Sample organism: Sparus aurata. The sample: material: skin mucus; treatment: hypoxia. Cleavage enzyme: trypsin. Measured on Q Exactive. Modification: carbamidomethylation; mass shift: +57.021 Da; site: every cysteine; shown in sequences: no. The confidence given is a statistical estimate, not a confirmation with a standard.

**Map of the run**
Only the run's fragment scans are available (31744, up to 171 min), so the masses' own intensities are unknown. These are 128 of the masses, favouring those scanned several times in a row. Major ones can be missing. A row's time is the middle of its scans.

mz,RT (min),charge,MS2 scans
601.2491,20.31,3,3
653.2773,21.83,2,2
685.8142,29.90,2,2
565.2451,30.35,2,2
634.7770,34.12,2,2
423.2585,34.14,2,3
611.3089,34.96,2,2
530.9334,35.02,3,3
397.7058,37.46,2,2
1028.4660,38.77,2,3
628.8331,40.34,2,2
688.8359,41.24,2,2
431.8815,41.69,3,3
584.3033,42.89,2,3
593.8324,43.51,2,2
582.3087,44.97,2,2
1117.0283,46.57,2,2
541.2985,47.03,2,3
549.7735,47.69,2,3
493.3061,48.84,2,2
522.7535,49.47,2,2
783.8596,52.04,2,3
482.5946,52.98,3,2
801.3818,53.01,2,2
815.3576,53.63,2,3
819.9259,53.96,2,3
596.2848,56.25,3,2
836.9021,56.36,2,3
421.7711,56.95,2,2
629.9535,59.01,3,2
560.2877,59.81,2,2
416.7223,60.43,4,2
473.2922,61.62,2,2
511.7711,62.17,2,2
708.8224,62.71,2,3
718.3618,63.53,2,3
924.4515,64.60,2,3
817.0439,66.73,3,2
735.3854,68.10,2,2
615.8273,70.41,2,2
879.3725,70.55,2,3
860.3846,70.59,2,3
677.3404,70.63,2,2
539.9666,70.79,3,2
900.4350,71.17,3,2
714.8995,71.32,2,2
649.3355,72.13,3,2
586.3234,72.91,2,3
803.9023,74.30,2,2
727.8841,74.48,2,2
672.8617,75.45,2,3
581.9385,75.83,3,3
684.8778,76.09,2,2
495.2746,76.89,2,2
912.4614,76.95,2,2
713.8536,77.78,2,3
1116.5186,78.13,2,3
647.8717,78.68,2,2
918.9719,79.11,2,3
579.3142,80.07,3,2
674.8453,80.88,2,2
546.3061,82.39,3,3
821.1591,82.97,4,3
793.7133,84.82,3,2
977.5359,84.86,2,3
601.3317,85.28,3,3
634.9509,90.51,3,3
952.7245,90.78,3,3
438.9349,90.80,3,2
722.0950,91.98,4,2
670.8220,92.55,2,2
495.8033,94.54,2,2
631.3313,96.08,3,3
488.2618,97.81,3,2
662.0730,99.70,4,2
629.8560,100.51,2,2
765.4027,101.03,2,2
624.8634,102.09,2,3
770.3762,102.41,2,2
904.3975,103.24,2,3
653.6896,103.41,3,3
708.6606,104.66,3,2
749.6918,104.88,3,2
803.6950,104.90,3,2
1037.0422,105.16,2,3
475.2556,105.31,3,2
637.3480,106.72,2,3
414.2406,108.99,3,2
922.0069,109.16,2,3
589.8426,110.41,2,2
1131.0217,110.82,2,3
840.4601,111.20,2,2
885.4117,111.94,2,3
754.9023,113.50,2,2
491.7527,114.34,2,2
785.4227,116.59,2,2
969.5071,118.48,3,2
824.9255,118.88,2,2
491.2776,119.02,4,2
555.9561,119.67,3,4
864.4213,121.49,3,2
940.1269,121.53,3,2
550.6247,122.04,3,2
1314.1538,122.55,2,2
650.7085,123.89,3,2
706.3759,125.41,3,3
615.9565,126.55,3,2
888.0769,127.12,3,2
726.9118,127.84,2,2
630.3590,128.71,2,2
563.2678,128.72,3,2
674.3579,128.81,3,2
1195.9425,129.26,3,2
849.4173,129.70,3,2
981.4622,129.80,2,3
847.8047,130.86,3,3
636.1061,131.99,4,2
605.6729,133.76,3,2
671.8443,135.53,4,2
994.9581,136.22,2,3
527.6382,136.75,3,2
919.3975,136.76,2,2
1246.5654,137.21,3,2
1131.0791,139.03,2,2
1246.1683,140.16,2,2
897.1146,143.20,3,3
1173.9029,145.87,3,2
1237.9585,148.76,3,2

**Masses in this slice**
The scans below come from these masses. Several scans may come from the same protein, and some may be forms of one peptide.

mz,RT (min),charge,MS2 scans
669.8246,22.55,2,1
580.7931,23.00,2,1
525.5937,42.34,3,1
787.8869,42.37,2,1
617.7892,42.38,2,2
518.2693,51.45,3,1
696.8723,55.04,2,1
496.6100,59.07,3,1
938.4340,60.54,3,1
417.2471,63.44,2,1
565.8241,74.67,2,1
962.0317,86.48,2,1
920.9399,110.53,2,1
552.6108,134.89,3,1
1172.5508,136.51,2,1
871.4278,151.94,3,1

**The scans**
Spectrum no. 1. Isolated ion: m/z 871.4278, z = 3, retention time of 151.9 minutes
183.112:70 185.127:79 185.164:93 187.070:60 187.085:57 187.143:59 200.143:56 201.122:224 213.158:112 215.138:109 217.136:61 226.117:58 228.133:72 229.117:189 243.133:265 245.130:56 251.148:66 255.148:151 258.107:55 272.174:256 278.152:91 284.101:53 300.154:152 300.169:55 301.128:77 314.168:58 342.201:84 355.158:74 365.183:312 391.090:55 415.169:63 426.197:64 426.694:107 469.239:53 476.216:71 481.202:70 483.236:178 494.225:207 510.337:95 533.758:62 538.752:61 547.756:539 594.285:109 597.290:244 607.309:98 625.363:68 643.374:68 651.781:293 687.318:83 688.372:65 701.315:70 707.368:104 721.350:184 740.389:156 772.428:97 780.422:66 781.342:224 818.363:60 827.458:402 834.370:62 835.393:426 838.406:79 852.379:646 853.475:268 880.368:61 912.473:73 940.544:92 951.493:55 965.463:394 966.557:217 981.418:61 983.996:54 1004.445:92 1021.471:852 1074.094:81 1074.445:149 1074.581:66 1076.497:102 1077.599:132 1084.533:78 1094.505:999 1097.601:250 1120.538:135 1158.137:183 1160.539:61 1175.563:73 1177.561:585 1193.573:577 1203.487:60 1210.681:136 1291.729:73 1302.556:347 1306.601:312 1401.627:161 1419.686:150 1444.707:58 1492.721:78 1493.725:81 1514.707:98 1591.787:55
Possible peptides:
* TLGHGDAEALEVLEGVWNNLESMK	99%
Peaks accounted for:
ion	m/z
y2	278.152
y3	365.183
y4	494.225
y5	607.309
y6	721.350
y7	835.393
y8	1021.471
y9	1120.538
y10	1177.561
y11	1306.601
y12	1419.686
b2	215.138
b8	781.342
b9	852.379
b9²⁺	426.694
b10	965.463
b10²⁺	483.236
b11	1094.505
b11²⁺	547.756
b12	1193.573
b12²⁺	597.290
b15	1492.721
b16	1591.787
y4-H2O	476.216
y7-NH3	818.363
y8-NH3	1004.445
y10-NH3	1160.539
b9-H2O	834.370
b11-H2O	1076.497
b11-H2O²⁺	538.752
b12-H2O	1175.563
a2	187.143
AL internal	185.127
VL-CO internal	185.164
DA internal	187.070
VL internal	213.158
NL internal	228.133
LE internal	243.133
LEG internal	300.154
WN internal	301.128
EAL internal	314.168
LEV internal	342.201
WNN internal	415.169
b15+i	1493.725
Probable second peptide in the scan: VEGELRDICDDVLMLLDDHLIK (3+, m/z 871.11): b2 229.117, y4 510.337, y5 625.363, y6 740.389, y7 853.475, b8 912.473, y8 966.557, y9 1097.601, y10 1210.681, b11 1302.556, b12 1401.627, b13 1514.707

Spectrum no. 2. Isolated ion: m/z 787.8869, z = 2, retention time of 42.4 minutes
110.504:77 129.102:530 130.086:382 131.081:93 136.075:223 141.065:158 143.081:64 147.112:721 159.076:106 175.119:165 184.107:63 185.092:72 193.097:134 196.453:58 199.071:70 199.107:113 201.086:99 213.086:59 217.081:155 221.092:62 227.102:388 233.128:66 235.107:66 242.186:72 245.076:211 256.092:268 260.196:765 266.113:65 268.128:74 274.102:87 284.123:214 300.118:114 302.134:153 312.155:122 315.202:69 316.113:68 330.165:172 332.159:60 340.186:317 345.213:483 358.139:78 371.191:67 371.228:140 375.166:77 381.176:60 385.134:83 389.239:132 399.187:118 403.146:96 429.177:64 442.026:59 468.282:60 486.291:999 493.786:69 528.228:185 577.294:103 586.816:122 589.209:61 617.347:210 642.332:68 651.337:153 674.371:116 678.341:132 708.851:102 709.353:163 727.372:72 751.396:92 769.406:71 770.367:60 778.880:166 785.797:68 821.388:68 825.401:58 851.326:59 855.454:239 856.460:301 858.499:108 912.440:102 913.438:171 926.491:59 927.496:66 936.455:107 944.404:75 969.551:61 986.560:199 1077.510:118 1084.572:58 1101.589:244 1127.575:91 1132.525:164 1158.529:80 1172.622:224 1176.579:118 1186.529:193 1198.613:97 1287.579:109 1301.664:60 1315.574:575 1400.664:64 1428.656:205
Possible peptides:
* GTDEADQARLEELK	99%
Peaks accounted for:
ion	m/z
y1	147.112
y2	260.196
y3	389.239
y7	858.499
y8	986.560
y8²⁺	493.786
y9	1101.589
y10	1172.622
y10²⁺	586.816
y11	1301.664
y11²⁺	651.337
y12²⁺	708.851
b2	159.076
b3	274.102
b4	403.146
b6	589.209
b9	944.404
b11	1186.529
b12	1315.574
b13	1428.656
y1-H2O	129.102
y1-NH3	130.086
y2-H2O	242.186
y3-H2O	371.228
y11-H2O²⁺	642.332
b2-H2O	141.065
b3-H2O	256.092
b4-H2O	385.134
a2	131.081
a11	1158.529
a12	1287.579
a13	1400.664
prec-H2O²⁺	778.880
DEA internal	316.113
y12²⁺+i	709.353

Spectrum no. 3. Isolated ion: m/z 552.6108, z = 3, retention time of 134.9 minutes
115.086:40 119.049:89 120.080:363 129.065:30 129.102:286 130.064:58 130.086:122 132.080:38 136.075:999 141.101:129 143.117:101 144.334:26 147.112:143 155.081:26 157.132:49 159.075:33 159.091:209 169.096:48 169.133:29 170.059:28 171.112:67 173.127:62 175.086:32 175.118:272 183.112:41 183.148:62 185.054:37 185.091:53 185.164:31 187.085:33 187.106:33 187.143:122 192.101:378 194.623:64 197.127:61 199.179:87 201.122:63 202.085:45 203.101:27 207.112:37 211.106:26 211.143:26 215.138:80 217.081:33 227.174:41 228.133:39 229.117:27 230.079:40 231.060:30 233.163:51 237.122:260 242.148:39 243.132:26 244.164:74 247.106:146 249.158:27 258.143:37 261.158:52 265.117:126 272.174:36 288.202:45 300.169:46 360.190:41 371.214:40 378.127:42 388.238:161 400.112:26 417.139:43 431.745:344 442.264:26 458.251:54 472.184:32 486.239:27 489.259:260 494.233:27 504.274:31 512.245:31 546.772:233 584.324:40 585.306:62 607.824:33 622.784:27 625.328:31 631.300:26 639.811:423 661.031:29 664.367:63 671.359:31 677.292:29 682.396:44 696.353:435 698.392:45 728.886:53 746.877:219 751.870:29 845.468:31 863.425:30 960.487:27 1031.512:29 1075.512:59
Possible peptides:
* YTLWDDFLVDGRR	99%
Peaks accounted for:
ion	m/z
y1	175.118
y3	388.238
y3²⁺	194.623
y7²⁺	431.745
y8²⁺	489.259
y9²⁺	546.772
y10²⁺	639.811
y11²⁺	696.353
y12²⁺	746.877
b2	265.117
y3-NH3	371.214
y4-NH3	486.239
y4-H2O²⁺	243.132
y5-H2O	584.324
y5-NH3	585.306
y6-NH3	698.392
y8-NH3	960.487
y9-NH3	1075.512
y10-NH3²⁺	631.300
b2-H2O	247.106
b3-H2O	360.190
a2	237.122
TL-CO internal	187.143
TL-H2O internal	197.127
TL internal	215.138
DD internal	231.060
FL-CO internal	233.163
FL internal	261.158
LW-CO internal	272.174
LW internal	300.169
DDF internal	378.127
WDD internal	417.139
imm F	120.080
imm Y	136.075
imm W	159.091

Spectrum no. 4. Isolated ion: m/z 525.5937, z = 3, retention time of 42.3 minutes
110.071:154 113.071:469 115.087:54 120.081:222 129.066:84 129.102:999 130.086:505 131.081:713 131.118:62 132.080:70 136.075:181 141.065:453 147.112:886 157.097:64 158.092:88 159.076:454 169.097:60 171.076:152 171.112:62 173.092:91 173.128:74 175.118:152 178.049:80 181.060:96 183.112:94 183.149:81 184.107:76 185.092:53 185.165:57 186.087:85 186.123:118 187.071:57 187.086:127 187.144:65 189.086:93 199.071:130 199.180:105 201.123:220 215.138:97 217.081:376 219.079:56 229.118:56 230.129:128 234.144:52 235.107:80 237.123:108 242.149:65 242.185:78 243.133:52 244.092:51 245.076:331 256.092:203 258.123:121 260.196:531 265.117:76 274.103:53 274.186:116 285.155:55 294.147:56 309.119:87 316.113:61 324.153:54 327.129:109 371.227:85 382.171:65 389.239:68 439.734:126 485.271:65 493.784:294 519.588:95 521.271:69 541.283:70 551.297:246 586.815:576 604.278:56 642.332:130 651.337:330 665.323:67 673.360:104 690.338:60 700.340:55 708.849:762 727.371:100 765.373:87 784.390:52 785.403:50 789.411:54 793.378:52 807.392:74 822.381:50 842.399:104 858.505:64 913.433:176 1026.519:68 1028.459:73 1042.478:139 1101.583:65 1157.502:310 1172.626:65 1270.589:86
The same neutral mass as scan 2, at another charge and at about the same time. Shared peaks include scan 2's y3, y7, y8²⁺, y9, y10, y10²⁺, y11²⁺ and y12²⁺.
Possible peptides:
* GTDEADQARLEELK	99%
Peaks accounted for:
ion	m/z
y1	147.112
y2	260.196
y3	389.239
y7	858.505
y8²⁺	493.784
y9	1101.583
y9²⁺	551.297
y10	1172.626
y10²⁺	586.815
y11²⁺	651.337
y12²⁺	708.849
b2	159.076
b3	274.103
y1-H2O	129.102
y1-NH3	130.086
y2-H2O	242.185
y3-H2O	371.227
y8-NH3²⁺	485.271
y11-H2O²⁺	642.332
y12-NH3²⁺	700.340
b2-H2O	141.065
b3-H2O	256.092
a2	131.081
prec-H2O³⁺	519.588
AD internal	187.071
TD-CO internal	189.086
TD-H2O internal	199.071
LE-CO internal	215.138
TD internal	217.081
LE internal	243.133
DQ internal	244.092
DE internal	245.076
DEA internal	316.113

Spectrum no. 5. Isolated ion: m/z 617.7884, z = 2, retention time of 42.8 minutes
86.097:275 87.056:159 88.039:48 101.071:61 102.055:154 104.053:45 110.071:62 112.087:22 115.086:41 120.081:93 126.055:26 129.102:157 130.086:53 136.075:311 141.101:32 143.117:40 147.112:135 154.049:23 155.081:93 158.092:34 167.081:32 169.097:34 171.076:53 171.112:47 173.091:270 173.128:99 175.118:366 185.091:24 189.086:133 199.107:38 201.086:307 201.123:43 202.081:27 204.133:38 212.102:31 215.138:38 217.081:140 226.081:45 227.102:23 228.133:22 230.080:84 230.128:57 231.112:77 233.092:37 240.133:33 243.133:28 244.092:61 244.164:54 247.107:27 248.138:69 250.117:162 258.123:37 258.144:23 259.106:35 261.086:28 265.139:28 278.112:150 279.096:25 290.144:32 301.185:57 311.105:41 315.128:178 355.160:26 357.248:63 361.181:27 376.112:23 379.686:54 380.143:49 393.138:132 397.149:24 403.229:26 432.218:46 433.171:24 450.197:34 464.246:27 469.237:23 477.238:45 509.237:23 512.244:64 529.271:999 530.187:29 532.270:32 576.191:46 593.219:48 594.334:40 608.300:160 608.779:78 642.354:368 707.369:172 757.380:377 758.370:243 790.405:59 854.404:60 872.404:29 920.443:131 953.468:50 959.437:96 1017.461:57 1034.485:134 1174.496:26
Possible peptides:
* AENYDIPAADR	99%
Peaks accounted for:
ion	m/z
y1	175.118
y2	290.144
y3	361.181
y4	432.218
y5	529.271
y5²⁺	265.139
y6	642.354
y7	757.380
y8	920.443
y9	1034.485
b2	201.086
b3	315.128
b5	593.219
y1-NH3	158.092
y5-NH3	512.244
y9-NH3	1017.461
y9-NH3²⁺	509.237
b5-NH3	576.191
a2	173.091
prec-H2O²⁺	608.779
PA-CO internal	141.101
PA internal	169.097
EN-H2O internal	226.081
PAA internal	240.133
EN internal	244.092
NY-CO internal	250.117
NY internal	278.112
YD internal	279.096
PAAD internal	355.160
NYD internal	393.138
imm L/I	86.097
imm N	87.056
imm D	88.039
imm E	102.055
imm R-NH3	112.087
imm Y	136.075

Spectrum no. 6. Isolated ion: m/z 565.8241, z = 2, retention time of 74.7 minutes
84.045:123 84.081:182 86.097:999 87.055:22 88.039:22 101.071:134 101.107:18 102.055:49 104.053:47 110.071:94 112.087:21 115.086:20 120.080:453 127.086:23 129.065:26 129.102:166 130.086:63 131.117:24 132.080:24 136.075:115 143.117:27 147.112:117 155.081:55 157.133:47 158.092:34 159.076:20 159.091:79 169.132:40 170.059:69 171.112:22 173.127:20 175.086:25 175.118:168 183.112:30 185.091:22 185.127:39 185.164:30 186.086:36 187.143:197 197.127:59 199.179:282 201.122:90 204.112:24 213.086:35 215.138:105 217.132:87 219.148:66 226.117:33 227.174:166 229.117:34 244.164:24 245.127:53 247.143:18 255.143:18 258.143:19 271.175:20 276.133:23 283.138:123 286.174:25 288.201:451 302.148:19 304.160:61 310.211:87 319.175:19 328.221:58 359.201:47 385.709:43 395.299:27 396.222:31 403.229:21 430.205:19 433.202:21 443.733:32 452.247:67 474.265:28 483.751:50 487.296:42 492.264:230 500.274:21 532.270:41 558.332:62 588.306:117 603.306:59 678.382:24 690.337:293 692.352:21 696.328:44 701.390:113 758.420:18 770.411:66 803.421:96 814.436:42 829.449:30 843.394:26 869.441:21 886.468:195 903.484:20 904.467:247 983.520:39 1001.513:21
Possible peptides:
* LLTISAVEER	99%
Peaks accounted for:
ion	m/z
y1	175.118
y2	304.160
y3	433.202
y4	532.270
y5	603.306
y6	690.337
y7	803.421
y8	904.467
b2	227.174
b3	328.221
y1-NH3	158.092
y8-H2O²⁺	443.733
y9-H2O²⁺	500.274
b3-H2O	310.211
a2	199.179
SAV internal	258.143
imm E-H2O	84.045
imm L/I	86.097
imm E	102.055
imm R-NH3	112.087
Probable second peptide in the scan: FPGQLNADLR (2+, m/z 565.80): b2 245.127, y2 288.201, b3 302.148, y3 403.229, b4 430.205, y4 474.265, y5 588.306, y6 701.390, y7 829.449, b8 843.394, y8 886.468, y9 983.520

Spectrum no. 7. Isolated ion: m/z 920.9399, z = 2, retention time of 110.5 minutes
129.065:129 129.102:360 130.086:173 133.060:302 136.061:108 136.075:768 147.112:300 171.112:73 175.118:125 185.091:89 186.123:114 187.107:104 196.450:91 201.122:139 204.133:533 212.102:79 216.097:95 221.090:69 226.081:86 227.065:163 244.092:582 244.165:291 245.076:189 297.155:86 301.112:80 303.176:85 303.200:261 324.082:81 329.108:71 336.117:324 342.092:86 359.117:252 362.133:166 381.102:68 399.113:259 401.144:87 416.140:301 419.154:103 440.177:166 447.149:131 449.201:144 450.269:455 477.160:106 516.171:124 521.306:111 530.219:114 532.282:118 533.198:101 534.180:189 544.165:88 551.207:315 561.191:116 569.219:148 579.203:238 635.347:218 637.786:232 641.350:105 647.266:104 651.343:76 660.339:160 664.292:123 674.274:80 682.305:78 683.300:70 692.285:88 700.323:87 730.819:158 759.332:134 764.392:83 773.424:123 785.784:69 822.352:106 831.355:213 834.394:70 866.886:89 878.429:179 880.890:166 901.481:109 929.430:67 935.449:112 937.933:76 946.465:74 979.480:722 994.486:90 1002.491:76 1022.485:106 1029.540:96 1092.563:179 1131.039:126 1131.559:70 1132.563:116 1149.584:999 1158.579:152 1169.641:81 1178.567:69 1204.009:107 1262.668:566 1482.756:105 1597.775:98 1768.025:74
Possible peptides:
* DQDGYLGITNENAFVGK	99%
Peaks accounted for:
ion	m/z
y1	147.112
y2	204.133
y3	303.200
y4	450.269
y5	521.306
y6	635.347
y7	764.392
y8	878.429
y9	979.480
y10	1092.563
y11	1149.584
y12	1262.668
y14	1482.756
y15	1597.775
b2	244.092
b3	359.117
b4	416.140
b5	579.203
b6	692.285
y1-H2O	129.102
y1-NH3	130.086
y2-H2O	186.123
y2-NH3	187.107
y11-NH3	1132.563
b2-H2O	226.081
b2-NH3	227.065
b3-NH3	342.092
b4-NH3	399.113
b5-H2O	561.191
b6-H2O	674.274
a2	216.097
a5	551.207
a6	664.292
LG internal	171.112
GY internal	221.090
QDG internal	301.112
DGY internal	336.117
DGYL internal	449.201
imm Y	136.075
Probable second peptide in the scan: RWQGIYMSHDADGSGVICDQELPK (3+, m/z 921.43): y2 244.165, b5 641.350, b7 935.449, y8 1002.491, b8 1022.485, y10 1158.579

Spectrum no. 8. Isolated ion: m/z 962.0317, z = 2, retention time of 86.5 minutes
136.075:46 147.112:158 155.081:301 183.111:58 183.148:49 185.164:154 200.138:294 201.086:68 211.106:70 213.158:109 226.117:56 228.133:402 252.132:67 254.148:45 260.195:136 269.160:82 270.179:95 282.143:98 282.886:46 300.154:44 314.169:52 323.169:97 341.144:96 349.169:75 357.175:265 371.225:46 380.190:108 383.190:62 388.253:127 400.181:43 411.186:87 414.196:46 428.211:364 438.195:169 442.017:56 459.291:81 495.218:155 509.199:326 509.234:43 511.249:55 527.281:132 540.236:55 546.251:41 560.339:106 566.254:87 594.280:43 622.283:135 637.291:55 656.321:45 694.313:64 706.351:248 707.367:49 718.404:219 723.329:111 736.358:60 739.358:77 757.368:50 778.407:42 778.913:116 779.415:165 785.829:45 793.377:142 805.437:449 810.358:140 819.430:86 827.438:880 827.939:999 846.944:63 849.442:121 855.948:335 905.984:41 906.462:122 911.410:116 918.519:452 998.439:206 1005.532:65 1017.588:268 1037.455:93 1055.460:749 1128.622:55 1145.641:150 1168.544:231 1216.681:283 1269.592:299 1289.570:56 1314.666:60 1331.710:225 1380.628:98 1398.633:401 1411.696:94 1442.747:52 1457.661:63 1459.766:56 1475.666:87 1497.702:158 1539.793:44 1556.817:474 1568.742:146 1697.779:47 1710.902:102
Possible peptides:
* IVGPPQDAQVISGTTAQLK	99%
Peaks accounted for:
ion	m/z
y1	147.112
y2	260.195
y3	388.253
y4	459.291
y5	560.339
y7	718.404
y8	805.437
y9	918.519
y10	1017.588
y11	1145.641
y12	1216.681
y13	1331.710
y14	1459.766
y15	1556.817
y15²⁺	778.913
y16²⁺	827.438
y17	1710.902
y17²⁺	855.948
b2	213.158
b3	270.179
b7	707.367
b8	778.407
b9	906.462
b10	1005.532
y3-NH3	371.225
y11-NH3	1128.622
y14-NH3	1442.747
y15-NH3	1539.793
y17-H2O²⁺	846.944
a2	185.164
GPP internal	252.132
VGP internal	254.148
PPQ internal	323.169
PQD internal	341.144
GPPQ internal	380.190
DAQV internal	414.196
PPQD internal	438.195
PPQDA internal	509.234
PQDAQ internal	540.236
PPQDAQ internal	637.291
y15²⁺+i	779.415
y16²⁺+i	827.939
Probable second peptide in the scan: NLEAVETLGSTSTICSDK (2+, m/z 962.96): b2 228.133, y3 349.169, b3 357.175, b4 428.211, y4 509.199, b5 527.281, y5 622.283, b6 656.321, y6 723.329, b7 757.368, y7 810.358, y8 911.410, y9 998.439, y10 1055.460, y11 1168.544, y12 1269.592, y13 1398.633, y14 1497.702, y15 1568.742, y16 1697.779

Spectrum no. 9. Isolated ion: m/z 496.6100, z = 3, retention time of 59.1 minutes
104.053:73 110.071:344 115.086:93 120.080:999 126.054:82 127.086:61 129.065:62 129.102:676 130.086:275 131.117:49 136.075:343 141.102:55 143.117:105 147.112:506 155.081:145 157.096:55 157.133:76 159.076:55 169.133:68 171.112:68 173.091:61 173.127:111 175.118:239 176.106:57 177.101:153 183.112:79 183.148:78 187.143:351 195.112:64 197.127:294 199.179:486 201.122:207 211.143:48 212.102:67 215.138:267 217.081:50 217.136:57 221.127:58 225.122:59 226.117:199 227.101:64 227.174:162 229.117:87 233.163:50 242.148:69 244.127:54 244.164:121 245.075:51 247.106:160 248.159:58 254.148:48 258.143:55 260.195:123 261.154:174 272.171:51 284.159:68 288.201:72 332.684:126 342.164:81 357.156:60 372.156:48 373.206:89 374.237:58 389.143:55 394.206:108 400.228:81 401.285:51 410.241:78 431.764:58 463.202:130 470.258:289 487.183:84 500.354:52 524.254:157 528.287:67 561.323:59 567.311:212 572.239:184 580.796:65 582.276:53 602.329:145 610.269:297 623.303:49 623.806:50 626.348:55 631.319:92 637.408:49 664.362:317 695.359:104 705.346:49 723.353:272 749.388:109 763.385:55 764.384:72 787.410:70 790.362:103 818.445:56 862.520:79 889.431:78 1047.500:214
Compared with scan 6, this peptide measures about 357.17 Da heavier. The peaks in common include scan 6's b2. Moved by the same mass: that scan's y3 to 790.362 (y7 here), y4 to 889.431 (y8 here), y6 to 1047.500 (y10 here).
Possible peptides:
* LLTISAVEERDGGK	90%
Peaks accounted for:
ion	m/z
y1	147.112
y3	261.154
y7	790.362
y8	889.431
y10	1047.500
y10²⁺	524.254
y11²⁺	580.796
y12²⁺	631.319
b2	227.174
y1-H2O	129.102
y1-NH3	130.086
y3-NH3	244.127
a2	199.179

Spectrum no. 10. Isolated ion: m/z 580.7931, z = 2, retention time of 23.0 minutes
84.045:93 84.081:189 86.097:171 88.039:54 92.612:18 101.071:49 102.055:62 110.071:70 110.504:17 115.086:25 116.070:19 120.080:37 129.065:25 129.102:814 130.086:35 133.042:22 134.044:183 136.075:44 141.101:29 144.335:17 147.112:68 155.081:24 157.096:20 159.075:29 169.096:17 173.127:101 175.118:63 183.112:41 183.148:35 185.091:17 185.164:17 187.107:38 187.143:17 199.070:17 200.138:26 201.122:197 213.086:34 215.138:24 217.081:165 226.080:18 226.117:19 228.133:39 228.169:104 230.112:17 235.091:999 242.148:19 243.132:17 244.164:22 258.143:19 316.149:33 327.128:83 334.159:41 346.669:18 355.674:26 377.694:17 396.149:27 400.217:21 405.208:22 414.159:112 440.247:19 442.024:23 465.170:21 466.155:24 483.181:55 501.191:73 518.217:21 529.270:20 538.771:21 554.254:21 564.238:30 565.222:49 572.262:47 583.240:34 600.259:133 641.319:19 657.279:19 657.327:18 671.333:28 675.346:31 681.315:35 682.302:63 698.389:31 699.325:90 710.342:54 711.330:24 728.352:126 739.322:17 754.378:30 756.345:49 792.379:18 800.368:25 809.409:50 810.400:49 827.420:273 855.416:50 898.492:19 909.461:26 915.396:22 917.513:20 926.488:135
Possible peptides:
* VKPDNSSVVTD	98%
Peaks accounted for:
ion	m/z
y1	134.044
y2	235.091
y3	334.159
b2	228.169
b4	440.247
b6	641.319
b7	728.352
b8	827.420
b9	926.488
y2-H2O	217.081
y3-H2O	316.149
y9-H2O	915.396
b7-H2O	710.342
b7-NH3	711.330
b7-H2O²⁺	355.674
b8-H2O	809.409
b8-NH3	810.400
b8-H2O²⁺	405.208
b9-NH3	909.461
a9	898.492
PDN internal	327.128
PDNS internal	414.159
PDNSS internal	501.191
PDNSSV internal	600.259
imm K-NH3	84.081
imm D	88.039

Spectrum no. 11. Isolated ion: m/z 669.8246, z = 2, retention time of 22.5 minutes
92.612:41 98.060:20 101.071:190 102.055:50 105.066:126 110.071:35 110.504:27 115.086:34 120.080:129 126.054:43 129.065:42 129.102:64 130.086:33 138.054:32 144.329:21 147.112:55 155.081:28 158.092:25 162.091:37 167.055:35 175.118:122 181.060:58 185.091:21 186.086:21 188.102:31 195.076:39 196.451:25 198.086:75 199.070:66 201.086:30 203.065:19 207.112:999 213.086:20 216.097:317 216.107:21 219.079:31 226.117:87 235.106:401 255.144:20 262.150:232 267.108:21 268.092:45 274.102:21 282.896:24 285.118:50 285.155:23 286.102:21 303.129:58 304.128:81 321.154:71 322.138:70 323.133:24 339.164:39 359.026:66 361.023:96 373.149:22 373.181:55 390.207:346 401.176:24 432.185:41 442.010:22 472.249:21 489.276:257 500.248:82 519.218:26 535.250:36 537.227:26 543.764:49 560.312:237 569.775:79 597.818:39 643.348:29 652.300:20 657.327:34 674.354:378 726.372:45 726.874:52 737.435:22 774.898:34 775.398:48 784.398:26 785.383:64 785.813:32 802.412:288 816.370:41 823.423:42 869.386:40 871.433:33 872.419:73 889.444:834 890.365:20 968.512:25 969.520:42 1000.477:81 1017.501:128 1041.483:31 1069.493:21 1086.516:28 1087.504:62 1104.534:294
Possible peptides:
* SFSQSQNAVQSR	99%
Peaks accounted for:
ion	m/z
y1	175.118
y2	262.150
y3	390.207
y4	489.276
y5	560.312
y6	674.354
y7	802.412
y8	889.444
y9	1017.501
y10	1104.534
b2	235.106
b3	322.138
b5	537.227
y1-NH3	158.092
y3-NH3	373.181
y4-NH3	472.249
y6-NH3	657.327
y7-H2O	784.398
y7-NH3	785.383
y8-H2O	871.433
y8-NH3	872.419
y9-NH3	1000.477
y9-H2O²⁺	500.248
y10-H2O	1086.516
y10-NH3	1087.504
y10-H2O²⁺	543.764
b3-H2O	304.128
b4-H2O	432.185
b5-H2O	519.218
a2	207.112
NA internal	186.086
SQ-CO internal	188.102
SQ-H2O internal	198.086
SQ internal	216.097
SQS-H2O internal	285.118
NAV internal	285.155
SQS internal	303.129
SQNA internal	401.176
imm Q	101.071
imm F	120.080

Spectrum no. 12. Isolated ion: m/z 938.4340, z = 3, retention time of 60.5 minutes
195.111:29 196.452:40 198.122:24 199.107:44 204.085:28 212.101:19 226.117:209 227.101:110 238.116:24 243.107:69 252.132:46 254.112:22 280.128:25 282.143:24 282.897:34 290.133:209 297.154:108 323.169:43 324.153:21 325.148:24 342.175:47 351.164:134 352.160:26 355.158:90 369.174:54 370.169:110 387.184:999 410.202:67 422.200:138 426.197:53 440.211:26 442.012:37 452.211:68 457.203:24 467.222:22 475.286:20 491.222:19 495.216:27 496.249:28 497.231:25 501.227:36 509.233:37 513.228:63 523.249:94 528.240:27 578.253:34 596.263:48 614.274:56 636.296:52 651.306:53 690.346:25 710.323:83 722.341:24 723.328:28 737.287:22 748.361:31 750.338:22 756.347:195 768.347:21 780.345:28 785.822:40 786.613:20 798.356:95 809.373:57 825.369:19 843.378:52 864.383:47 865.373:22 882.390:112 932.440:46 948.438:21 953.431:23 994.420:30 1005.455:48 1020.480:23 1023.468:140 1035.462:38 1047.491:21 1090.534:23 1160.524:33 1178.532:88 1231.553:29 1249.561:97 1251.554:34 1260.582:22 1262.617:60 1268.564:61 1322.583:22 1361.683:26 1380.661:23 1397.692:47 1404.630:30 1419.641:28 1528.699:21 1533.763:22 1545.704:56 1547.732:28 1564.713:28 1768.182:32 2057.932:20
Possible peptides:
* EPAAASSPSPQPEPQAPEQASPGTNPPSS	90%
Peaks accounted for:
ion	m/z
y3	290.133
y4	387.184
y5	501.227
y8	756.347
y9	843.378
y13	1268.564
y16	1564.713
b2	227.101
b4	369.174
b5	440.211
b7	614.274
b9	798.356
b11	1023.468
b13	1249.561
b16	1545.704
b21	2057.932
y9-H2O	825.369
y14-NH3	1322.583
b3-H2O	280.128
b4-H2O	351.164
b5-H2O	422.200
b6-H2O	509.233
b7-H2O	596.263
b9-H2O	780.345
b11-H2O	1005.455
b13-H2O	1231.553
a2	199.107
PP internal	195.111
PQ-CO internal	198.122
NP internal	212.101
PQ internal	226.117
PSP internal	282.143
PQA internal	297.154
PQP internal	323.169
PEP internal	324.153
QPE internal	355.158
PGTN internal	370.169
PSPQ internal	410.202
EPQA internal	426.197
PQPE internal	452.211
PGTNP internal	467.222
PEQAS internal	513.228
PEPQA internal	523.249
PSPQPE internal	636.296
PQAPEQ internal	651.306

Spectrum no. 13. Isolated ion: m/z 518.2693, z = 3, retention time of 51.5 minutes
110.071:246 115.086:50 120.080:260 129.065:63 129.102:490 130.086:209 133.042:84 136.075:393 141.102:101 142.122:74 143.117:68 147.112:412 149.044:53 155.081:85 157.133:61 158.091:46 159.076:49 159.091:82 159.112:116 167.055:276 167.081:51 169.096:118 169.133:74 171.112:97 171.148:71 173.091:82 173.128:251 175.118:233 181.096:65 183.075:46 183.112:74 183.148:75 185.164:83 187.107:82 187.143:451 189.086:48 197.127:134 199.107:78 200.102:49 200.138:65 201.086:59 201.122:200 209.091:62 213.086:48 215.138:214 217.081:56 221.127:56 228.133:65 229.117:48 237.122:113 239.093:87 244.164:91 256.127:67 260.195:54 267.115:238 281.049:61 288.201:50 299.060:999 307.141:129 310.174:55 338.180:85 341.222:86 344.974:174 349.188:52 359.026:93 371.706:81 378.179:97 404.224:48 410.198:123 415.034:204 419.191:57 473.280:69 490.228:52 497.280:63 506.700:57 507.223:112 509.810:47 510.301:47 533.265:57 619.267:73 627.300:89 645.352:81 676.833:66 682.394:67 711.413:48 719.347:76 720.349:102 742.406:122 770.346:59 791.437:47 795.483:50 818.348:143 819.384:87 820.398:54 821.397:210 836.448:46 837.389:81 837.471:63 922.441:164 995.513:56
Possible peptides:
* ISVEEGETKIEYR	90%
Peaks accounted for:
ion	m/z
y1	175.118
y2	338.180
y8	995.513
y10²⁺	627.300
y11²⁺	676.833
y12²⁺	720.349
b2	201.122
y1-NH3	158.091
y6-H2O	791.437
b2-H2O	183.112
a2	173.128
imm Y	136.075

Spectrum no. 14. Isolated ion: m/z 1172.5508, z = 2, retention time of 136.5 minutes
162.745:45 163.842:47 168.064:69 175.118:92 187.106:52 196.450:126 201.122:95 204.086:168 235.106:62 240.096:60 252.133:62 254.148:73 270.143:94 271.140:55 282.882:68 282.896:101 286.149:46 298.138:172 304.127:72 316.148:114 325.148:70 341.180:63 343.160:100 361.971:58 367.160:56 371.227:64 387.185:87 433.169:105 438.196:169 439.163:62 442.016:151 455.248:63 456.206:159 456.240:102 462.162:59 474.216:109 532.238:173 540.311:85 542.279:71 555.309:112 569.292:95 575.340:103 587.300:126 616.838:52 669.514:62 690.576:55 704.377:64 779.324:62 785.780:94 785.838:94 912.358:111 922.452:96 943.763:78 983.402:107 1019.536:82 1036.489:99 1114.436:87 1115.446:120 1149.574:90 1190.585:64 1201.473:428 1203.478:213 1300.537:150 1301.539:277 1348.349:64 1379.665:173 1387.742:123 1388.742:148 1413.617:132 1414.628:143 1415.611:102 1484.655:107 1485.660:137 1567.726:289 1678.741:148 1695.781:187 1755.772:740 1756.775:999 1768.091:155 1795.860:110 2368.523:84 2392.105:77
Possible peptides:
* VSFSEVQGMTELNSMESVEIK	90%
Peaks accounted for:
ion	m/z
y5	575.340
y6	704.377
y8	922.452
y9	1036.489
y10	1149.574
y12	1379.665
y14	1567.726
y15	1695.781
b2	187.106
y3-H2O	371.227
y15-NH3	1678.741
b5-H2O	532.238

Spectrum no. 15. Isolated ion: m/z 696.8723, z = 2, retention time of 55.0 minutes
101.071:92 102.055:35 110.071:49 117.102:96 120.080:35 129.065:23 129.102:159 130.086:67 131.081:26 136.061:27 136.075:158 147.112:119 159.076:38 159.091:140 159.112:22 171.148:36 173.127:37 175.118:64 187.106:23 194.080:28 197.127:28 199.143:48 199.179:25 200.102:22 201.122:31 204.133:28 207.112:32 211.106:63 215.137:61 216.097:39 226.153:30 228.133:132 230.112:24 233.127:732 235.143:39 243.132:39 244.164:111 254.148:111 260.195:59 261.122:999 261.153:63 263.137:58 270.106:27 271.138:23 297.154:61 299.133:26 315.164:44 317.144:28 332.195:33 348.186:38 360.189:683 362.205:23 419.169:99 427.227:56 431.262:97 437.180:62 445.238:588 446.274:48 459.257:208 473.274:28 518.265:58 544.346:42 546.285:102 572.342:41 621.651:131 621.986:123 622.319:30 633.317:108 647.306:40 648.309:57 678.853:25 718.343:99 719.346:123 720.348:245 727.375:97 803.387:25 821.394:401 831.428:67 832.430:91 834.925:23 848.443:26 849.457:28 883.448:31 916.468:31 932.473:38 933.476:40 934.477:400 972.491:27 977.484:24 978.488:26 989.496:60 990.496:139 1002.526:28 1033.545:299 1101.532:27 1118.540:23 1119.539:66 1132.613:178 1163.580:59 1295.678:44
Possible peptides: unidentified
Several fragments fit a peptide of similar m/z: ASLEGTLAETQNR (2+, m/z 695.35): b2 159.076, y1 175.118, y4 518.265, y5 647.306, y6 718.343, y7 831.428, y9 989.496, y10 1118.540

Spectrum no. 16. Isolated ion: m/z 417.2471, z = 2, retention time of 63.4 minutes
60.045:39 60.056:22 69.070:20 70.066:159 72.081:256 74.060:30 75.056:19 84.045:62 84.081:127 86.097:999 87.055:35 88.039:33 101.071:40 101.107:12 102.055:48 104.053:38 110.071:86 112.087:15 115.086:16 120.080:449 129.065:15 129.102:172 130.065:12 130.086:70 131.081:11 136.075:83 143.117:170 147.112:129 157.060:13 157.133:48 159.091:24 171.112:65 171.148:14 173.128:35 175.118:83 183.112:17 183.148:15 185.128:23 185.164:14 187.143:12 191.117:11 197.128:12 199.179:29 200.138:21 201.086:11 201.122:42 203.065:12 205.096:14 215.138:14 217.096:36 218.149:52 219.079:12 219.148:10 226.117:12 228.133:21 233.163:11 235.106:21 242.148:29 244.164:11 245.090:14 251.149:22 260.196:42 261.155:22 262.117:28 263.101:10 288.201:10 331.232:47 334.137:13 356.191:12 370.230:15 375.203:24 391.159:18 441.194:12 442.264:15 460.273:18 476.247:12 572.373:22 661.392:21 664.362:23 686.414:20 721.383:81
Possible peptides:
* FNLQLAK	99%
Peaks accounted for:
ion	m/z
y1	147.112
y2	218.149
y3	331.232
y5	572.373
y6	686.414
b2	262.117
b3	375.203
y1-H2O	129.102
y1-NH3	130.086
y2-H2O	200.138
y2-NH3	201.122
y4-NH3	442.264
b2-NH3	245.090
LA-CO internal	157.133
LA internal	185.128
NL internal	228.133
LQ internal	242.148
NLQ internal	356.191
imm Q-NH3	84.045
imm K-NH3	84.081
imm L/I	86.097
imm N	87.055
imm Q	101.071
imm K	101.107
imm F	120.080

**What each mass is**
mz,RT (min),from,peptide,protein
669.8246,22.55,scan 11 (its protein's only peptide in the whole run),SFSQSQNAVQSR,rabep2 (rests on one peptide)
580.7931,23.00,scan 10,VKPDNSSVVTD,ETFB
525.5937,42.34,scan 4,GTDEADQARLEELK,uba7
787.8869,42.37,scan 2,GTDEADQARLEELK,uba7
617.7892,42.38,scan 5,AENYDIPAADR,uba7
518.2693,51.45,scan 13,ISVEEGETKIEYR,FBL
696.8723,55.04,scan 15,unknown,-
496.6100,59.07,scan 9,LLTISAVEERDGGK,Neural cell adhesion molecule L1-like protein (A0A671VY04)
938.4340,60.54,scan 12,EPAAASSPSPQPEPQAPEQASPGTNPPSS,CLPP
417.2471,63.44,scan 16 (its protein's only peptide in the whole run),FNLQLAK,G/T mismatch-specific thymine DNA glycosylase (A0A671XWY3) (rests on one peptide)
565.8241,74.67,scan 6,LLTISAVEER,Neural cell adhesion molecule L1-like protein (A0A671VY04)
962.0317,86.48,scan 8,IVGPPQDAQVISGTTAQLK,Neural cell adhesion molecule L1-like protein (A0A671VY04)
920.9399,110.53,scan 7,DQDGYLGITNENAFVGK,CA6
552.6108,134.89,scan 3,YTLWDDFLVDGRR,uba7
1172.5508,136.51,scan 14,VSFSEVQGMTELNSMESVEIK,uba7
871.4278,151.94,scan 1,TLGHGDAEALEVLEGVWNNLESMK,uba7

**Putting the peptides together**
- Scans 1, 2, 3, 4, 5 and 14: 5 peptides of E1 ubiquitin-activating enzyme (uba7, A0A671XK77). These scans cover residues 202-222, 627-650, 777-790, 831-841 and 913-925 of its 1012 residues.
- Scans 6, 8 and 9: 3 peptides of Neural cell adhesion molecule L1-like protein (LOC115585484, A0A671VY04). These scans cover residues 299-312 and 521-539 of its 1286 residues.